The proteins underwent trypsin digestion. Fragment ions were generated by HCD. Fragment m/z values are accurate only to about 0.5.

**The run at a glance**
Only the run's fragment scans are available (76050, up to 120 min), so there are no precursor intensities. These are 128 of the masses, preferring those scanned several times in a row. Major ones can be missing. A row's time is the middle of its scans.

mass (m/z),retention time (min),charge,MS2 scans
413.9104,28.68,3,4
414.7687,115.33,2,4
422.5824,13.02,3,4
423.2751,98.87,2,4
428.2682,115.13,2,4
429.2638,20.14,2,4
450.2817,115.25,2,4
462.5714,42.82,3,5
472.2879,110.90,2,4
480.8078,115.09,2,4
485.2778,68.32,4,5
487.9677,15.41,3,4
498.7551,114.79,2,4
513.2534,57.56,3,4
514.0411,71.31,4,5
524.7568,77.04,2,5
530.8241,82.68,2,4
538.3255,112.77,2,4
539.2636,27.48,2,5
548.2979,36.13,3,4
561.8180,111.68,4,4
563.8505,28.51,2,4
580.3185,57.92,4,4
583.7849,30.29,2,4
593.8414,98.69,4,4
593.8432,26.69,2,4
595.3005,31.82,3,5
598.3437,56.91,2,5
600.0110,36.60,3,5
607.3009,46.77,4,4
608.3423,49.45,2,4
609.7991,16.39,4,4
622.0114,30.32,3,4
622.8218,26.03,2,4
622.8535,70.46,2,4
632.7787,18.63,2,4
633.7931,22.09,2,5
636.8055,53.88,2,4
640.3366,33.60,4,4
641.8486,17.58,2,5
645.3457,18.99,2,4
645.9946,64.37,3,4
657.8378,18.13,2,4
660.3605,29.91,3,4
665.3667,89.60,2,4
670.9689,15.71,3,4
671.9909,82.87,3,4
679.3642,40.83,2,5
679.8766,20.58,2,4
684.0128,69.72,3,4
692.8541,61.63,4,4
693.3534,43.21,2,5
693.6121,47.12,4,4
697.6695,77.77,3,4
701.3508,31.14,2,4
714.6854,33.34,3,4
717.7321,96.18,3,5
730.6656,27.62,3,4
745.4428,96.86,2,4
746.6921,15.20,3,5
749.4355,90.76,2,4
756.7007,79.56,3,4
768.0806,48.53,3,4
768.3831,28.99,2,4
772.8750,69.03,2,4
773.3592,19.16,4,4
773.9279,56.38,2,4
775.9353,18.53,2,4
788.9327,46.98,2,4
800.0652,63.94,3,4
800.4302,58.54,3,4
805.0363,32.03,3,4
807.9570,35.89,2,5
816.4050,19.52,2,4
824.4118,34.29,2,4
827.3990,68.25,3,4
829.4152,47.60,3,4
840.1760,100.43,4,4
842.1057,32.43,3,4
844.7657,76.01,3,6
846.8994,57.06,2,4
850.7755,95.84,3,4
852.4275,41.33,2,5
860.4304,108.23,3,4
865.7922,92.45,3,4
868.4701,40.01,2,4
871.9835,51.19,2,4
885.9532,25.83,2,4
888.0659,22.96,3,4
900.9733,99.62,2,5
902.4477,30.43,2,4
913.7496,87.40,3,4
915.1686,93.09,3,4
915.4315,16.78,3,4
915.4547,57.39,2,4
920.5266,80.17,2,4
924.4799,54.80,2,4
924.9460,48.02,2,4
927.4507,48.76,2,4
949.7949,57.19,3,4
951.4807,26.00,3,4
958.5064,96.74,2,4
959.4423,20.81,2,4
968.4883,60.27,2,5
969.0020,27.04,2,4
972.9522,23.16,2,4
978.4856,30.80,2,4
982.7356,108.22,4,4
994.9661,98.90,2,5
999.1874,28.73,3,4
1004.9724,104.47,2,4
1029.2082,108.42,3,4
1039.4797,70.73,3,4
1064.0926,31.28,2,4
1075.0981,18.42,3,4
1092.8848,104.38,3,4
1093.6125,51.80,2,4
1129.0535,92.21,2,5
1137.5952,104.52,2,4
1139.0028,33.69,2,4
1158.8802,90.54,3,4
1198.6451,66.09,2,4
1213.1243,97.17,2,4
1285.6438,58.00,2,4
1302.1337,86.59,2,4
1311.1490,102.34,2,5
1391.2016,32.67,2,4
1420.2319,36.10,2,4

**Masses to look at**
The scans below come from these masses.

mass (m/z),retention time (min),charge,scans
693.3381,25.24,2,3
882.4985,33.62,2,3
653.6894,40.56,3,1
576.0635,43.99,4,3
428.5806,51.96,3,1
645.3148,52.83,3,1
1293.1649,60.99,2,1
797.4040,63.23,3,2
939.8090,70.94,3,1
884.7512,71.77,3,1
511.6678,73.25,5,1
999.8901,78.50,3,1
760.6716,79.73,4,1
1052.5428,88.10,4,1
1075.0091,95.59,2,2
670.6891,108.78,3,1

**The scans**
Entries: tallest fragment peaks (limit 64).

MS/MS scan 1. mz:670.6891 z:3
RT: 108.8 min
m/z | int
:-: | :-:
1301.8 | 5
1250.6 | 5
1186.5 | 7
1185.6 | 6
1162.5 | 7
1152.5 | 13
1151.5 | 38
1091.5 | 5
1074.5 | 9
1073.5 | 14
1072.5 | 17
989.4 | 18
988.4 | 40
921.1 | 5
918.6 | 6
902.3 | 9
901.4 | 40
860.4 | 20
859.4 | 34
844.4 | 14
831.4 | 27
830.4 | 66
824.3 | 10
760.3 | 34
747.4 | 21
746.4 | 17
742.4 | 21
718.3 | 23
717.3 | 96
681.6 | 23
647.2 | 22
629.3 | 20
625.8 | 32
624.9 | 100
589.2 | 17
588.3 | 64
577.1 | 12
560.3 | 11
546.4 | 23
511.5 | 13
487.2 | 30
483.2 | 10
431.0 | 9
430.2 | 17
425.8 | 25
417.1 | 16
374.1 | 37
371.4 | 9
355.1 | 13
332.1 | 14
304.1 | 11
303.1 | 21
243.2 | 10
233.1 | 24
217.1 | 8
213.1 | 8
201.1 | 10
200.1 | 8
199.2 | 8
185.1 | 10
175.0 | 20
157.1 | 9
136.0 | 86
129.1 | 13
Rank 1: K[Carbamyl]STAESIVYSALETLAQR
Probability correct: 30%
Also possible: [Carbamyl]-KSTAESIVYSALETLAQR, 10%; none of these, 60%
Annotated peaks (first sequence): immonium Y 136.0; y1-H2O 157.1; y1 175.0; y2 303.1; a3 332.1; y3 374.1; b8²⁺ 430.2; y4 487.2; b9²⁺ 511.5; b10-H2O²⁺ 546.4; b5 560.3; y5 588.3; y5+i 589.2; b6-H2O 629.3; b6 647.2; y6 717.3; y6+i 718.3; b7-H2O 742.4; b7 760.3; y7 830.4; b8 859.4; b8+i 860.4; y8 901.4; y8+i 902.3; b17²⁺ 918.6; y9 988.4; y9+i 989.4; b10-H2O 1091.5; y10 1151.5; y10+i 1152.5; b11-H2O 1162.5; y11 1250.6

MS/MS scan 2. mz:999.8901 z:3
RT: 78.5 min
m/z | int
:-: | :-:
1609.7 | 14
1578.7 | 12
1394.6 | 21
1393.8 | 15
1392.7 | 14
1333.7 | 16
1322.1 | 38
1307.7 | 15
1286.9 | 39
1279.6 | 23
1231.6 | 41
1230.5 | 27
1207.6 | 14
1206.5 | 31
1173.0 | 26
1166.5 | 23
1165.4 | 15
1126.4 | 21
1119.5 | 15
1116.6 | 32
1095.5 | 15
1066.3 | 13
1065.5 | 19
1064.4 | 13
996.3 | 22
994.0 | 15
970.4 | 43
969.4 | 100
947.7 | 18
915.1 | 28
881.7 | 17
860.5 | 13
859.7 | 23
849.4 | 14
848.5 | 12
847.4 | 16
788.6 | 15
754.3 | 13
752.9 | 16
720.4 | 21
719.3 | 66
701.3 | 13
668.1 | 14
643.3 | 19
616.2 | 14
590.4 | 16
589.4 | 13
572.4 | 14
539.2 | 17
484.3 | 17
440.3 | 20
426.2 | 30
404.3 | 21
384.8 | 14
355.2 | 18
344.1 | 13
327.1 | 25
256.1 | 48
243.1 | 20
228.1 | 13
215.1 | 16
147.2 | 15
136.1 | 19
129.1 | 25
Rank 1: GVVVAIDKDVVLVDAGLKSESAIPAEQFK
Probability correct: 99%
Also possible: none
Annotated peaks: a2 or y1-H2O 129.1; y1 147.2; a3 228.1; b3 256.1; b4 355.2; y3-H2O 404.3; b5 426.2; b6 539.2; y19³⁺ or y12²⁺ 668.1; y6-H2O or y20³⁺ 701.3; y6 719.3; y6+i 720.4; y14²⁺ 752.9; y15²⁺ 788.6; b26³⁺ 859.7; y26³⁺ 915.1; parent-H2O³⁺ 994.0; b11 1095.5; y10 1119.5; y22²⁺ 1173.0; y11 1206.5; y11+i 1207.6; y23²⁺ 1230.5; y24²⁺ 1286.9; b13 1307.7; y25²⁺ 1322.1

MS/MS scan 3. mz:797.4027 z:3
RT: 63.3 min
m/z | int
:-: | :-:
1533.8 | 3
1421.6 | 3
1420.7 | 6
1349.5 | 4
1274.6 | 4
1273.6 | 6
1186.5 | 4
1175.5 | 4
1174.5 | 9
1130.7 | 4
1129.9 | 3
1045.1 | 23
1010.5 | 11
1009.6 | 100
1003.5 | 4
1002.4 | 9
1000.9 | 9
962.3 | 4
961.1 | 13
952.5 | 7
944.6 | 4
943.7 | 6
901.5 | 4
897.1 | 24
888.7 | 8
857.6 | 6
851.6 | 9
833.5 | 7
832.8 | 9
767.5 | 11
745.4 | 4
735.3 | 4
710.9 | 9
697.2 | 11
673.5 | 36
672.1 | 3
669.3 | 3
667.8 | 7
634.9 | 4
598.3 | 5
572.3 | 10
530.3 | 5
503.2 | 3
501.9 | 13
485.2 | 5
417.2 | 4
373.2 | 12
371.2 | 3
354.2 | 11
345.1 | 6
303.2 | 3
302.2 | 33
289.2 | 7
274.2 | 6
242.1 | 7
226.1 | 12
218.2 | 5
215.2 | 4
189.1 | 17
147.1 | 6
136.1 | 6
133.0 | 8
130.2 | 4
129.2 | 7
Rank 1: MGIAPQQMLFVGDSRNDIQAAK
Probability correct: 99%
Also possible: none
Annotated peaks: y1-H2O 129.2; y1 147.1; b2 189.1; y2 218.2; a3 274.2; y3 289.2; b3 302.2; b4 373.2; y4 417.2; y9²⁺ 501.9; y5 530.3; b6 598.3; y18³⁺ 673.5; y19³⁺ 697.2; y13²⁺ 710.9; y14²⁺ 767.5; y15²⁺ 832.8; y16²⁺ 897.1; y17²⁺ 961.1; y18-NH3²⁺ or y18-H2O²⁺ 1000.9; y9 1002.4; y9+i 1003.5; y18²⁺ 1009.6; y19²⁺ 1045.1; y11 1174.5; y11+i 1175.5; y13 1420.7; y13+i 1421.6; y14 1533.8

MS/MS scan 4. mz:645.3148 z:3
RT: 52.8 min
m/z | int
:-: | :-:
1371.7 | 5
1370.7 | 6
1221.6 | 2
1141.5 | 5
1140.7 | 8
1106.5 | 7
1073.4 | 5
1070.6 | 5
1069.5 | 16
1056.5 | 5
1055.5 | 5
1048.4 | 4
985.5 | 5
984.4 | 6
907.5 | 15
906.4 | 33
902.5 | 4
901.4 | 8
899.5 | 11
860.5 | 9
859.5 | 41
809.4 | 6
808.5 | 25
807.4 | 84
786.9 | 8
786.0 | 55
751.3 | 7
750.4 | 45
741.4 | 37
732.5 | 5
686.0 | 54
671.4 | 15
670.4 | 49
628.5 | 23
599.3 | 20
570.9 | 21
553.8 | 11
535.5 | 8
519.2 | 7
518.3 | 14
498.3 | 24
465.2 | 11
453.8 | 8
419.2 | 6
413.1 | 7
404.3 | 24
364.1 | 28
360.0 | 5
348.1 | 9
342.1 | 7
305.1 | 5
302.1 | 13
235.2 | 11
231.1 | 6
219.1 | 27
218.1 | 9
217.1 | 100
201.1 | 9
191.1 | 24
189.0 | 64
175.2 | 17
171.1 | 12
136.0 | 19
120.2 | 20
Rank 1: SEFAEN[Deamidated]DAYVHATPLIR
Probability correct: 90%
Also possible: none
Annotated peaks: immonium F 120.2; immonium Y 136.0; y1 175.2; a2 189.0; y3²⁺ 201.1; b2 217.1; b3 364.1; y7²⁺ 404.3; y11³⁺ 419.2; y8²⁺ 453.8; y4 498.3; y9²⁺ 535.5; y10²⁺ 570.9; y5 599.3; y11²⁺ 628.5; y6 670.4; y6+i 671.4; y12²⁺ 686.0; y13-H2O²⁺ 741.4; y13²⁺ 750.4; y14²⁺ 786.0; y7 807.4; y7+i 808.5; y15²⁺ 859.5; y8 906.4; y8+i 907.5; y9 1069.5; y9+i 1070.6; y10 1140.7; y10+i 1141.5; y12 1370.7; y12+i 1371.7

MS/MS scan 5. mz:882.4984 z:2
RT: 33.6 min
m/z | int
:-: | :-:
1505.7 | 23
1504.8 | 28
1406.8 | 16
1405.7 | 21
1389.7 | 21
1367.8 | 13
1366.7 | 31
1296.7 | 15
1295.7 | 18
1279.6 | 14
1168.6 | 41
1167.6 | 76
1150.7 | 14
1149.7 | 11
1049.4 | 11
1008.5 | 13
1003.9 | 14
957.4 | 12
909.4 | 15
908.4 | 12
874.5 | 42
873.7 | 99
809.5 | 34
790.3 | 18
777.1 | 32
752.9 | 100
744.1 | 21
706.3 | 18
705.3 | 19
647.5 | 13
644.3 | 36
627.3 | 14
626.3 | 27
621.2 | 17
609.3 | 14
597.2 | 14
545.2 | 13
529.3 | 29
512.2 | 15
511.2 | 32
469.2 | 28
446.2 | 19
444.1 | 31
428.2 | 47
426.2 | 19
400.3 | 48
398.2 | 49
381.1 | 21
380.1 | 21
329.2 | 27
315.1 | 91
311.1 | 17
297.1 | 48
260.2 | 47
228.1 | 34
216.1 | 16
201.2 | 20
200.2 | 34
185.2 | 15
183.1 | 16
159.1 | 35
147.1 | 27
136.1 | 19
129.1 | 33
Rank 1: NPWAKPLRQVQADLK
Probability correct: 99%
Also possible: none
Annotated peaks: y1-H2O 129.1; y1 147.1; immonium W 159.1; y2 260.2; b3-H2O 380.1; b3-NH3 381.1; b3 398.2; y4-H2O 428.2; y4 446.2; b4 469.2; b5 597.2; b13²⁺ 752.9; y13²⁺ 777.1; b7-NH3 790.3; b14²⁺ 809.5; parent-H2O²⁺ 873.7; parent-NH3²⁺ 874.5; y8 957.4; y10-H2O 1149.7; y10 1167.6; y10+i 1168.6; y11 1295.7; y11+i 1296.7; y12 1366.7; y12+i 1367.8; b12 1389.7; b13 1504.8; b13+i 1505.7

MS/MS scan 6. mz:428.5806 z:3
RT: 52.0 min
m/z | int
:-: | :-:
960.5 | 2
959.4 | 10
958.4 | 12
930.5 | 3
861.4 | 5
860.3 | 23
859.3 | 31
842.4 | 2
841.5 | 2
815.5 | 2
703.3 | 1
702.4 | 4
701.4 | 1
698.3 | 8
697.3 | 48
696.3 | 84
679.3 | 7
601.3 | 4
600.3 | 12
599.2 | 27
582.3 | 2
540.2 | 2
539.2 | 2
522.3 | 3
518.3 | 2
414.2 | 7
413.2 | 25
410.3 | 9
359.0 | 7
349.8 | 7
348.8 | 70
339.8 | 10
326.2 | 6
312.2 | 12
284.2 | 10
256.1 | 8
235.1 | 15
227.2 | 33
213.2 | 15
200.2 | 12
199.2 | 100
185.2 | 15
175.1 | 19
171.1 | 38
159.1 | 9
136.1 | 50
Rank 1: LLVVYPWTHR
Probability correct: 99%
Also possible: none
Annotated peaks: immonium Y 136.1; immonium W 159.1; y1 175.1; a2 199.2; b4²⁺ 213.2; b2 227.2; y2 312.2; b3 326.2; y5-H2O²⁺ 339.8; y5²⁺ 348.8; y3 413.2; y3+i 414.2; y4-NH3 582.3; y4 599.2; y4+i 600.3; y5-NH3 679.3; y5 696.3; y5+i 697.3; y6-NH3 842.4; y6 859.3; y7 958.4

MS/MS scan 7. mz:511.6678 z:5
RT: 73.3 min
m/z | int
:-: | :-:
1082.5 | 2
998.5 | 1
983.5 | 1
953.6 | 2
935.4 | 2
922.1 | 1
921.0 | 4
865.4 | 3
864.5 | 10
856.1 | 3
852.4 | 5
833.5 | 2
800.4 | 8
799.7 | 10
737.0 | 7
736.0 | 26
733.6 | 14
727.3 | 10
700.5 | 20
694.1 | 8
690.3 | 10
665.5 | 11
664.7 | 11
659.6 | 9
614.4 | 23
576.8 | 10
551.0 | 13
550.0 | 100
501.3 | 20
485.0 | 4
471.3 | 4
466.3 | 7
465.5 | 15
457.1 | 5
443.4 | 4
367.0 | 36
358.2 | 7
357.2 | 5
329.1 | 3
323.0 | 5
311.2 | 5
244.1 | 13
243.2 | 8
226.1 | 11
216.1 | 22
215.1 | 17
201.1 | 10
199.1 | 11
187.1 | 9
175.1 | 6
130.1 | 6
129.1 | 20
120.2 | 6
Rank 1: NELEDLLEKAATEPAHRPAFFR
Probability correct: 99%
Also possible: none
Annotated peaks: immonium F 120.2; y1 175.1; a2 216.1; b2-H2O 226.1; b2 244.1; a3 329.1; b3 357.2; y8²⁺ 501.3; y9²⁺ 550.0; y15³⁺ 576.8; b12²⁺ or y11²⁺ 664.7; y12²⁺ 700.5; y19³⁺ 733.6; y13²⁺ 736.0; y15²⁺ 864.5; y16²⁺ 921.0

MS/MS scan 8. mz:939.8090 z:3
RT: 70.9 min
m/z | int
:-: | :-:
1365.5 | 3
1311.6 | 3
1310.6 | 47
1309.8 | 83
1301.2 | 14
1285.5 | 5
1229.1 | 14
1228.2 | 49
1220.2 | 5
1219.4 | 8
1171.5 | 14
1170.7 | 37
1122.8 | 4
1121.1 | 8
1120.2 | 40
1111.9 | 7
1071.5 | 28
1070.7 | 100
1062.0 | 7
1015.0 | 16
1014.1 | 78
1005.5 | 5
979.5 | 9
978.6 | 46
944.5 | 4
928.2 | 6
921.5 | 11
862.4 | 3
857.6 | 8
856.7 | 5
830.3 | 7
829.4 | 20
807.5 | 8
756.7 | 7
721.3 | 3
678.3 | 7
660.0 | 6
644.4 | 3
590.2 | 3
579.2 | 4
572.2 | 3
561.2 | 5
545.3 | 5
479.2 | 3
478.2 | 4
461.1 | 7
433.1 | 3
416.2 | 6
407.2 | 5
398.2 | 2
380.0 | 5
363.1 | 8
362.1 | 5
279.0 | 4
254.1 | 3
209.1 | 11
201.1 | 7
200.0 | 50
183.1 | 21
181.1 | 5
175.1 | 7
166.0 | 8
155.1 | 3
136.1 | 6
Rank 1: AQYDTVLANEVTARNNLDNAVEQLR
Probability correct: 99%
Also possible: none
Annotated peaks: immonium Y 136.1; y1 175.1; b2-NH3 183.1; b2 200.0; y3²⁺ 209.1; b3 363.1; y3-H2O 398.2; y3 416.2; b4-NH3 461.1; b4 478.2; y4 545.3; b5-H2O 561.2; b5 579.2; b6 678.3; y12²⁺ 721.3; y14²⁺ 807.5; y7 829.4; y7+i 830.3; b8 862.4; y16²⁺ 921.5; y8 944.5; y17²⁺ 978.6; y18²⁺ 1014.1; y19²⁺ 1070.7; y20²⁺ 1120.2; y21²⁺ 1170.7; y22-H2O²⁺ or y22-NH3²⁺ 1219.4; y22²⁺ 1228.2; y11 1285.5; y23²⁺ 1309.8

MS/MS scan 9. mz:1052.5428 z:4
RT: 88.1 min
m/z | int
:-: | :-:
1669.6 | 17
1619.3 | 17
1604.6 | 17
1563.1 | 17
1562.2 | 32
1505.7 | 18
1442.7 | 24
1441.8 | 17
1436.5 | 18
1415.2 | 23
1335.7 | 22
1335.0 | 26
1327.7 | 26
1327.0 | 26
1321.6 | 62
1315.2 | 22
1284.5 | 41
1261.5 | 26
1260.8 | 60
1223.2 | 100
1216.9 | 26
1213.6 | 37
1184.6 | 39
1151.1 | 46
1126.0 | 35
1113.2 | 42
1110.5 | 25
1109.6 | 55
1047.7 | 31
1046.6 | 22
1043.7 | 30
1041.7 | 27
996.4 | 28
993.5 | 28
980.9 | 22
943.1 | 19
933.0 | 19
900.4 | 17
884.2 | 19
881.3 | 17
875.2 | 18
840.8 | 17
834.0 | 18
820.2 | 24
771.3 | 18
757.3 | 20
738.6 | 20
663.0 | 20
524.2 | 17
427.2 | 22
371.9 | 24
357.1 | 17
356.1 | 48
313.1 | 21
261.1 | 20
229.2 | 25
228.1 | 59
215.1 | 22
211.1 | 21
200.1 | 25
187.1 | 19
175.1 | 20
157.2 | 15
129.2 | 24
Rank 1: VQQAIDTITLLQMEIEELKEKNNSLSQEVQNAQHQR picked at isotope +1
Probability correct: 98%
Also possible: none
Annotated peaks: y1-H2O 157.2; y1 175.1; a2 200.1; b2-NH3 211.1; b2 228.1; b3 356.1; b3+i 357.1; b4 427.2; y11²⁺ or b12²⁺ 663.0; y14²⁺ 820.2; y7 881.3; parent-H2O⁴⁺ 1047.7; y9 1109.6; y9+i 1110.5; y28³⁺ 1113.2; y19²⁺ 1126.0; y29³⁺ 1151.1; y30³⁺ 1184.6; b32³⁺ 1213.6; y31³⁺ 1223.2; y32³⁺ 1260.8; y33³⁺ or b22²⁺ 1284.5; y24²⁺ or b25²⁺ 1441.8; y25²⁺ 1505.7; y26²⁺ 1562.2; y27²⁺ 1619.3; y28²⁺ 1669.6

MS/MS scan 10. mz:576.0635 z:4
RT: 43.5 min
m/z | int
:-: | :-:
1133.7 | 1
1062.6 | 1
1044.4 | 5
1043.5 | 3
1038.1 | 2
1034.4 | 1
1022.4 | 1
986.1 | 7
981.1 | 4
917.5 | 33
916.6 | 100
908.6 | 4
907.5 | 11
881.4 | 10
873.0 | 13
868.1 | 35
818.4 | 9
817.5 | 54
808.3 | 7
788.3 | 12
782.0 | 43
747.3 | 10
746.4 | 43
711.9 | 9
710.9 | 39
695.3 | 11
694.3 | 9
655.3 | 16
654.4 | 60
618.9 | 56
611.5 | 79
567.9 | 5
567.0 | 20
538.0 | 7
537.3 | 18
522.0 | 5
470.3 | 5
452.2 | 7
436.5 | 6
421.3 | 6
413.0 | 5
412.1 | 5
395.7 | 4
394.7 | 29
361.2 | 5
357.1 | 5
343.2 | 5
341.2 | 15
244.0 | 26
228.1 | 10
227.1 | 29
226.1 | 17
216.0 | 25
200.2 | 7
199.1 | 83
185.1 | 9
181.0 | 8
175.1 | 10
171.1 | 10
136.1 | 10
Rank 1: IINEPTAAAIAYGLDK[Trimethyl]REGEK
Probability correct: 65%
Also possible: IINEPTAAAIAYGLDKREGEK[Trimethyl], 15%; none of these, 20%
Annotated peaks (first sequence): immonium Y 136.1; b3²⁺ 171.1; a2 199.1; b2 227.1; b3 341.2; y6²⁺ 394.7; y10³⁺ 413.0; y11³⁺ 436.5; b4 470.3; y9²⁺ 537.3; y17³⁺ 611.5; y10²⁺ 618.9; y11²⁺ 654.4; y12²⁺ 710.9; y13²⁺ 746.4; y14²⁺ 782.0; y6 788.3; y15²⁺ 817.5; y16²⁺ 868.1; b9 881.4; y17-H2O²⁺ 907.5; y17²⁺ 916.6; y18²⁺ 981.1; y19²⁺ 1038.1

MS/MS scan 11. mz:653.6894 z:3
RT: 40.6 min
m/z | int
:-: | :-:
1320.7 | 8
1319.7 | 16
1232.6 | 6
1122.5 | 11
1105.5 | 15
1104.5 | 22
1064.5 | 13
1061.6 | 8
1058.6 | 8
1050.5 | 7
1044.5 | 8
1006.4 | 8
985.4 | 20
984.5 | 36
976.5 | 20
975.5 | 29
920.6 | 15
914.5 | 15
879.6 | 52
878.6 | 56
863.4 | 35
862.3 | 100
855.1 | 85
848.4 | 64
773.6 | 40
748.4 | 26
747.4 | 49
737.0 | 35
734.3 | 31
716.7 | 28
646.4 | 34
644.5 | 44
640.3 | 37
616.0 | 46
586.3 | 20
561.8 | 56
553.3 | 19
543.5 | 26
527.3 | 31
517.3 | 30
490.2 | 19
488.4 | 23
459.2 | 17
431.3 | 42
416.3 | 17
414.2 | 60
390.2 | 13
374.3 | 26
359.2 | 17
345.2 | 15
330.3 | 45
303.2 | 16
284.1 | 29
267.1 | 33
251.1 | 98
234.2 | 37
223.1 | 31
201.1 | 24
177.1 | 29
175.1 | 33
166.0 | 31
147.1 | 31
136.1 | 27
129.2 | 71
Rank 1: LHYLLSQELDTETIRK
Probability correct: 99%
Also possible: none
Annotated peaks: immonium Y 136.1; y1 147.1; a2 223.1; b2 251.1; y2 303.2; y6²⁺ 374.3; b3 414.2; y3 416.3; y8²⁺ 488.4; y4 517.3; b4 527.3; y9²⁺ 553.3; b5 640.3; y5 646.4; y12²⁺ 716.7; y6 747.4; y6+i 748.4; y13²⁺ 773.6; y14²⁺ 855.1; y7 862.3; y7+i 863.4; y15-H2O²⁺ 914.5; y8 975.5; y8+i 976.5; b8 984.5; b8+i 985.4; y9 1104.5; y9+i 1105.5; y10 1232.6; y11 1319.7; y11+i 1320.7

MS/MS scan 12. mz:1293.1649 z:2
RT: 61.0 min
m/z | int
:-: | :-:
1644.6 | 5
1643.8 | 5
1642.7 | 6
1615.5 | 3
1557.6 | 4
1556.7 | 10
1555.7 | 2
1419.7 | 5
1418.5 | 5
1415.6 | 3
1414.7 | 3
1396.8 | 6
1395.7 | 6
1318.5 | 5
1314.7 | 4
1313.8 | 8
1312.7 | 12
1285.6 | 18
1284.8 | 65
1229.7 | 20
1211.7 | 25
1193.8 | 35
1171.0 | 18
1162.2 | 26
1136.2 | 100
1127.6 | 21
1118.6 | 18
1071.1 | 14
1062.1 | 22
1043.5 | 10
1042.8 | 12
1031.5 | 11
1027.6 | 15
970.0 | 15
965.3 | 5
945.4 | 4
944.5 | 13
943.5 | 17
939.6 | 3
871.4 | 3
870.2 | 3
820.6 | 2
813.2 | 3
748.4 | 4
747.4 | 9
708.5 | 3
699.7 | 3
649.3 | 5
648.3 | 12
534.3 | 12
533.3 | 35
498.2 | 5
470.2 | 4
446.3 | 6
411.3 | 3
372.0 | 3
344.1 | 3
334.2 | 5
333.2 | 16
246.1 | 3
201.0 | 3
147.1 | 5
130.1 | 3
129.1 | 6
Rank 1: ISNGEGVERVFQ[Deamidated]THSPVVDSISVK
Probability correct: 60%
Also possible: ISN[Deamidated]GEGVERVFQTHSPVVDSISVK, 15%; ISNGEGVER[Deamidated]VFQTHSPVVDSISVK, 5%; none of these, 20%
Annotated peaks (first sequence): y1-H2O 129.1; y1 147.1; b2 201.0; y2 246.1; y3 333.2; a4 344.1; b4 372.0; y4 446.3; y5 533.3; y5+i 534.3; y6 648.3; y6+i 649.3; y7 747.4; y7+i 748.4; y9 943.5; y9+i 944.5; y19²⁺ 1043.5; y21²⁺ 1136.2; b13 1418.5; b14 1555.7; b15 1642.7

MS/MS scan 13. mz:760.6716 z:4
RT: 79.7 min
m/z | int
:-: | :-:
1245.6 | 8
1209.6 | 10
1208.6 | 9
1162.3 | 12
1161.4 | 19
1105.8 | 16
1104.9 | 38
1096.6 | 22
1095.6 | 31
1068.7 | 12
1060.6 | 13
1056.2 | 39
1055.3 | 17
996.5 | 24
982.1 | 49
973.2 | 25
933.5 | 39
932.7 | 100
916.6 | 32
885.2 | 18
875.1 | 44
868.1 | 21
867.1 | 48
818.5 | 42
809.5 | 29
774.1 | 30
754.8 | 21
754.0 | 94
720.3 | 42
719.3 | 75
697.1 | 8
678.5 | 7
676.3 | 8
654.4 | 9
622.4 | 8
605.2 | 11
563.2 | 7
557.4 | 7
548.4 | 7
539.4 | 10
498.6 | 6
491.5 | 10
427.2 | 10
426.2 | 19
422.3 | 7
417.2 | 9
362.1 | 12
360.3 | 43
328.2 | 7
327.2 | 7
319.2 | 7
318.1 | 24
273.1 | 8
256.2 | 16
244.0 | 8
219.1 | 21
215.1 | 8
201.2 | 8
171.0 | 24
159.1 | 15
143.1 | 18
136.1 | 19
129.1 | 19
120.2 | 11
Rank 1: none found

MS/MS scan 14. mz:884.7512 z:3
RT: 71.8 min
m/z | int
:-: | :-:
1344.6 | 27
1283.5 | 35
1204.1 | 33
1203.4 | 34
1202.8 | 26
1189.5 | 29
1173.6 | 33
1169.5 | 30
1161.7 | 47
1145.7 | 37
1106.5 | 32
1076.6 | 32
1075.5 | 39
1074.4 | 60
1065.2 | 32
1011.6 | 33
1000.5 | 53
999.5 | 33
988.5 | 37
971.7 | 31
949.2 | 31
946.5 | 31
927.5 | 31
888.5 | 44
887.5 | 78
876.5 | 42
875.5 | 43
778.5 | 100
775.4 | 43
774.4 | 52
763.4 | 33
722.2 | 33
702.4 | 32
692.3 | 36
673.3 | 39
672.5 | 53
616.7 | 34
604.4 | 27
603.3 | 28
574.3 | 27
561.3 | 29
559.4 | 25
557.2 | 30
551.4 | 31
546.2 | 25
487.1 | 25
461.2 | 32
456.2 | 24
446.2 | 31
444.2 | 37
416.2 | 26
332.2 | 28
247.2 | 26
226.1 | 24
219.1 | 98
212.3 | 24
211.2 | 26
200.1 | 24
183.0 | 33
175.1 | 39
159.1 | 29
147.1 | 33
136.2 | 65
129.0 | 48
Rank 1: unidentified

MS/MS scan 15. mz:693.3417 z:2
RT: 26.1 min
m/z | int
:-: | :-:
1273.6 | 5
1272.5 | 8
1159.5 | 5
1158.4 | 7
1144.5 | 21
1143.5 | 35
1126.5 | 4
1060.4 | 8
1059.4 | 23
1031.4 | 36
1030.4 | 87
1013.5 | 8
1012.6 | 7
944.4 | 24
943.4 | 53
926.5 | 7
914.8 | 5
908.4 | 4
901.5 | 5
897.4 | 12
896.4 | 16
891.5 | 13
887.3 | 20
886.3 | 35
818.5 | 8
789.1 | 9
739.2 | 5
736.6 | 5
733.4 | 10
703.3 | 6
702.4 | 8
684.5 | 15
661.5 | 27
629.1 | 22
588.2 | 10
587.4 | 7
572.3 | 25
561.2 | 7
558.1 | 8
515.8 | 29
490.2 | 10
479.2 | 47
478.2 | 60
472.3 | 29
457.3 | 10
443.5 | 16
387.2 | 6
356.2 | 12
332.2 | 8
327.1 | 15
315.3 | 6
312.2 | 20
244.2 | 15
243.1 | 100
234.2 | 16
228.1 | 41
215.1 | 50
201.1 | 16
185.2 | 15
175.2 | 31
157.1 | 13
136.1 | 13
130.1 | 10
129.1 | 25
Rank 1: IEISGPSNFEHR
Probability correct: 99%
Also possible: none
Annotated peaks: y1-H2O 157.1; y1 175.2; a2 215.1; b2 243.1; y2 312.2; b3 356.2; y8²⁺ or a5 472.3; y9²⁺ 515.8; y10²⁺ 572.3; y4 588.2; parent-H2O²⁺ 684.5; y5 702.4; y7 886.3; y7+i 887.3; y8-NH3 926.5; y8 943.4; y8+i 944.4; y9-H2O 1012.6; y9-NH3 1013.5; y9 1030.4; y9+i 1031.4; y10-NH3 1126.5; y10 1143.5; y10+i 1144.5; y11 1272.5; y11+i 1273.6

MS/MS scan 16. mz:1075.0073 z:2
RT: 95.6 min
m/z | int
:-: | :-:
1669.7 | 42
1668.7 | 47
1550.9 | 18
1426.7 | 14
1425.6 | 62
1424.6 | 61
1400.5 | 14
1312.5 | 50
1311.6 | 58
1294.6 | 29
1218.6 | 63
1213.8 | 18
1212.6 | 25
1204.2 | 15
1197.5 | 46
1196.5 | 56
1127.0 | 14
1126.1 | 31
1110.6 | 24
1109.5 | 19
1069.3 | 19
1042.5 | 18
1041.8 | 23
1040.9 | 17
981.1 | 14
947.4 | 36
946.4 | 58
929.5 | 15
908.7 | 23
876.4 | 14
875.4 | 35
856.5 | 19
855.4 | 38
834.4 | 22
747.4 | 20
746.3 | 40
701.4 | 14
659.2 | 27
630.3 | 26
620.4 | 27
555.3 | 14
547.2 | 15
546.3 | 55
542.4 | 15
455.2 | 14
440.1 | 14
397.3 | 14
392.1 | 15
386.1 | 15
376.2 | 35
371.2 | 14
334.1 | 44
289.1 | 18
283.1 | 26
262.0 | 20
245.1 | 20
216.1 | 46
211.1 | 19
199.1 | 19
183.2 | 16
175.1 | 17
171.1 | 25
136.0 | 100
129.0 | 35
Rank 1: VAYFN[Deamidated]ELDSYAESLGLNSR
Probability correct: 90%
Also possible: none
Annotated peaks: immonium Y 136.0; b2 171.1; y1 175.1; y2-NH3 245.1; y2 262.0; b3 334.1; y3 376.2; y5 546.3; y5+i 547.2; y10²⁺ 555.3; y6 659.2; y7 746.3; y7+i 747.4; y8 875.4; y8+i 876.4; y16²⁺ 908.7; y9 946.4; y9+i 947.4; y10 1109.5; y11 1196.5; y11+i 1197.5; y12-NH3 1294.6; y12 1311.6; y12+i 1312.5; y13 1424.6; y13+i 1425.6; y15 1668.7; y15+i 1669.7

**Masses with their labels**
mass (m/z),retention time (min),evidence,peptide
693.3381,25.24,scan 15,IEISGPSNFEHR
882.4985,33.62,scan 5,NPWAKPLRQVQADLK
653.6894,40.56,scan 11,LHYLLSQELDTETIRK
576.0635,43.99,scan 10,IINEPTAAAIAYGLDK[Trimethyl]REGEK (site uncertain)
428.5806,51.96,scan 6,LLVVYPWTHR
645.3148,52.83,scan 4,SEFAEN[Deamidated]DAYVHATPLIR
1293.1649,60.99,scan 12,ISNGEGVERVFQ[Deamidated]THSPVVDSISVK (uncertain)
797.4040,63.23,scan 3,MGIAPQQMLFVGDSRNDIQAAK
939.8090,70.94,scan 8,AQYDTVLANEVTARNNLDNAVEQLR
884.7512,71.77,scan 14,not assigned
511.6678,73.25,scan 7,NELEDLLEKAATEPAHRPAFFR
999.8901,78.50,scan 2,GVVVAIDKDVVLVDAGLKSESAIPAEQFK
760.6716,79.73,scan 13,not assigned
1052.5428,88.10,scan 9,VQQAIDTITLLQMEIEELKEKNNSLSQEVQNAQHQR picked at isotope +1
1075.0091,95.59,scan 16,VAYFN[Deamidated]ELDSYAESLGLNSR
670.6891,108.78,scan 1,K[Carbamyl]STAESIVYSALETLAQR (only a guess)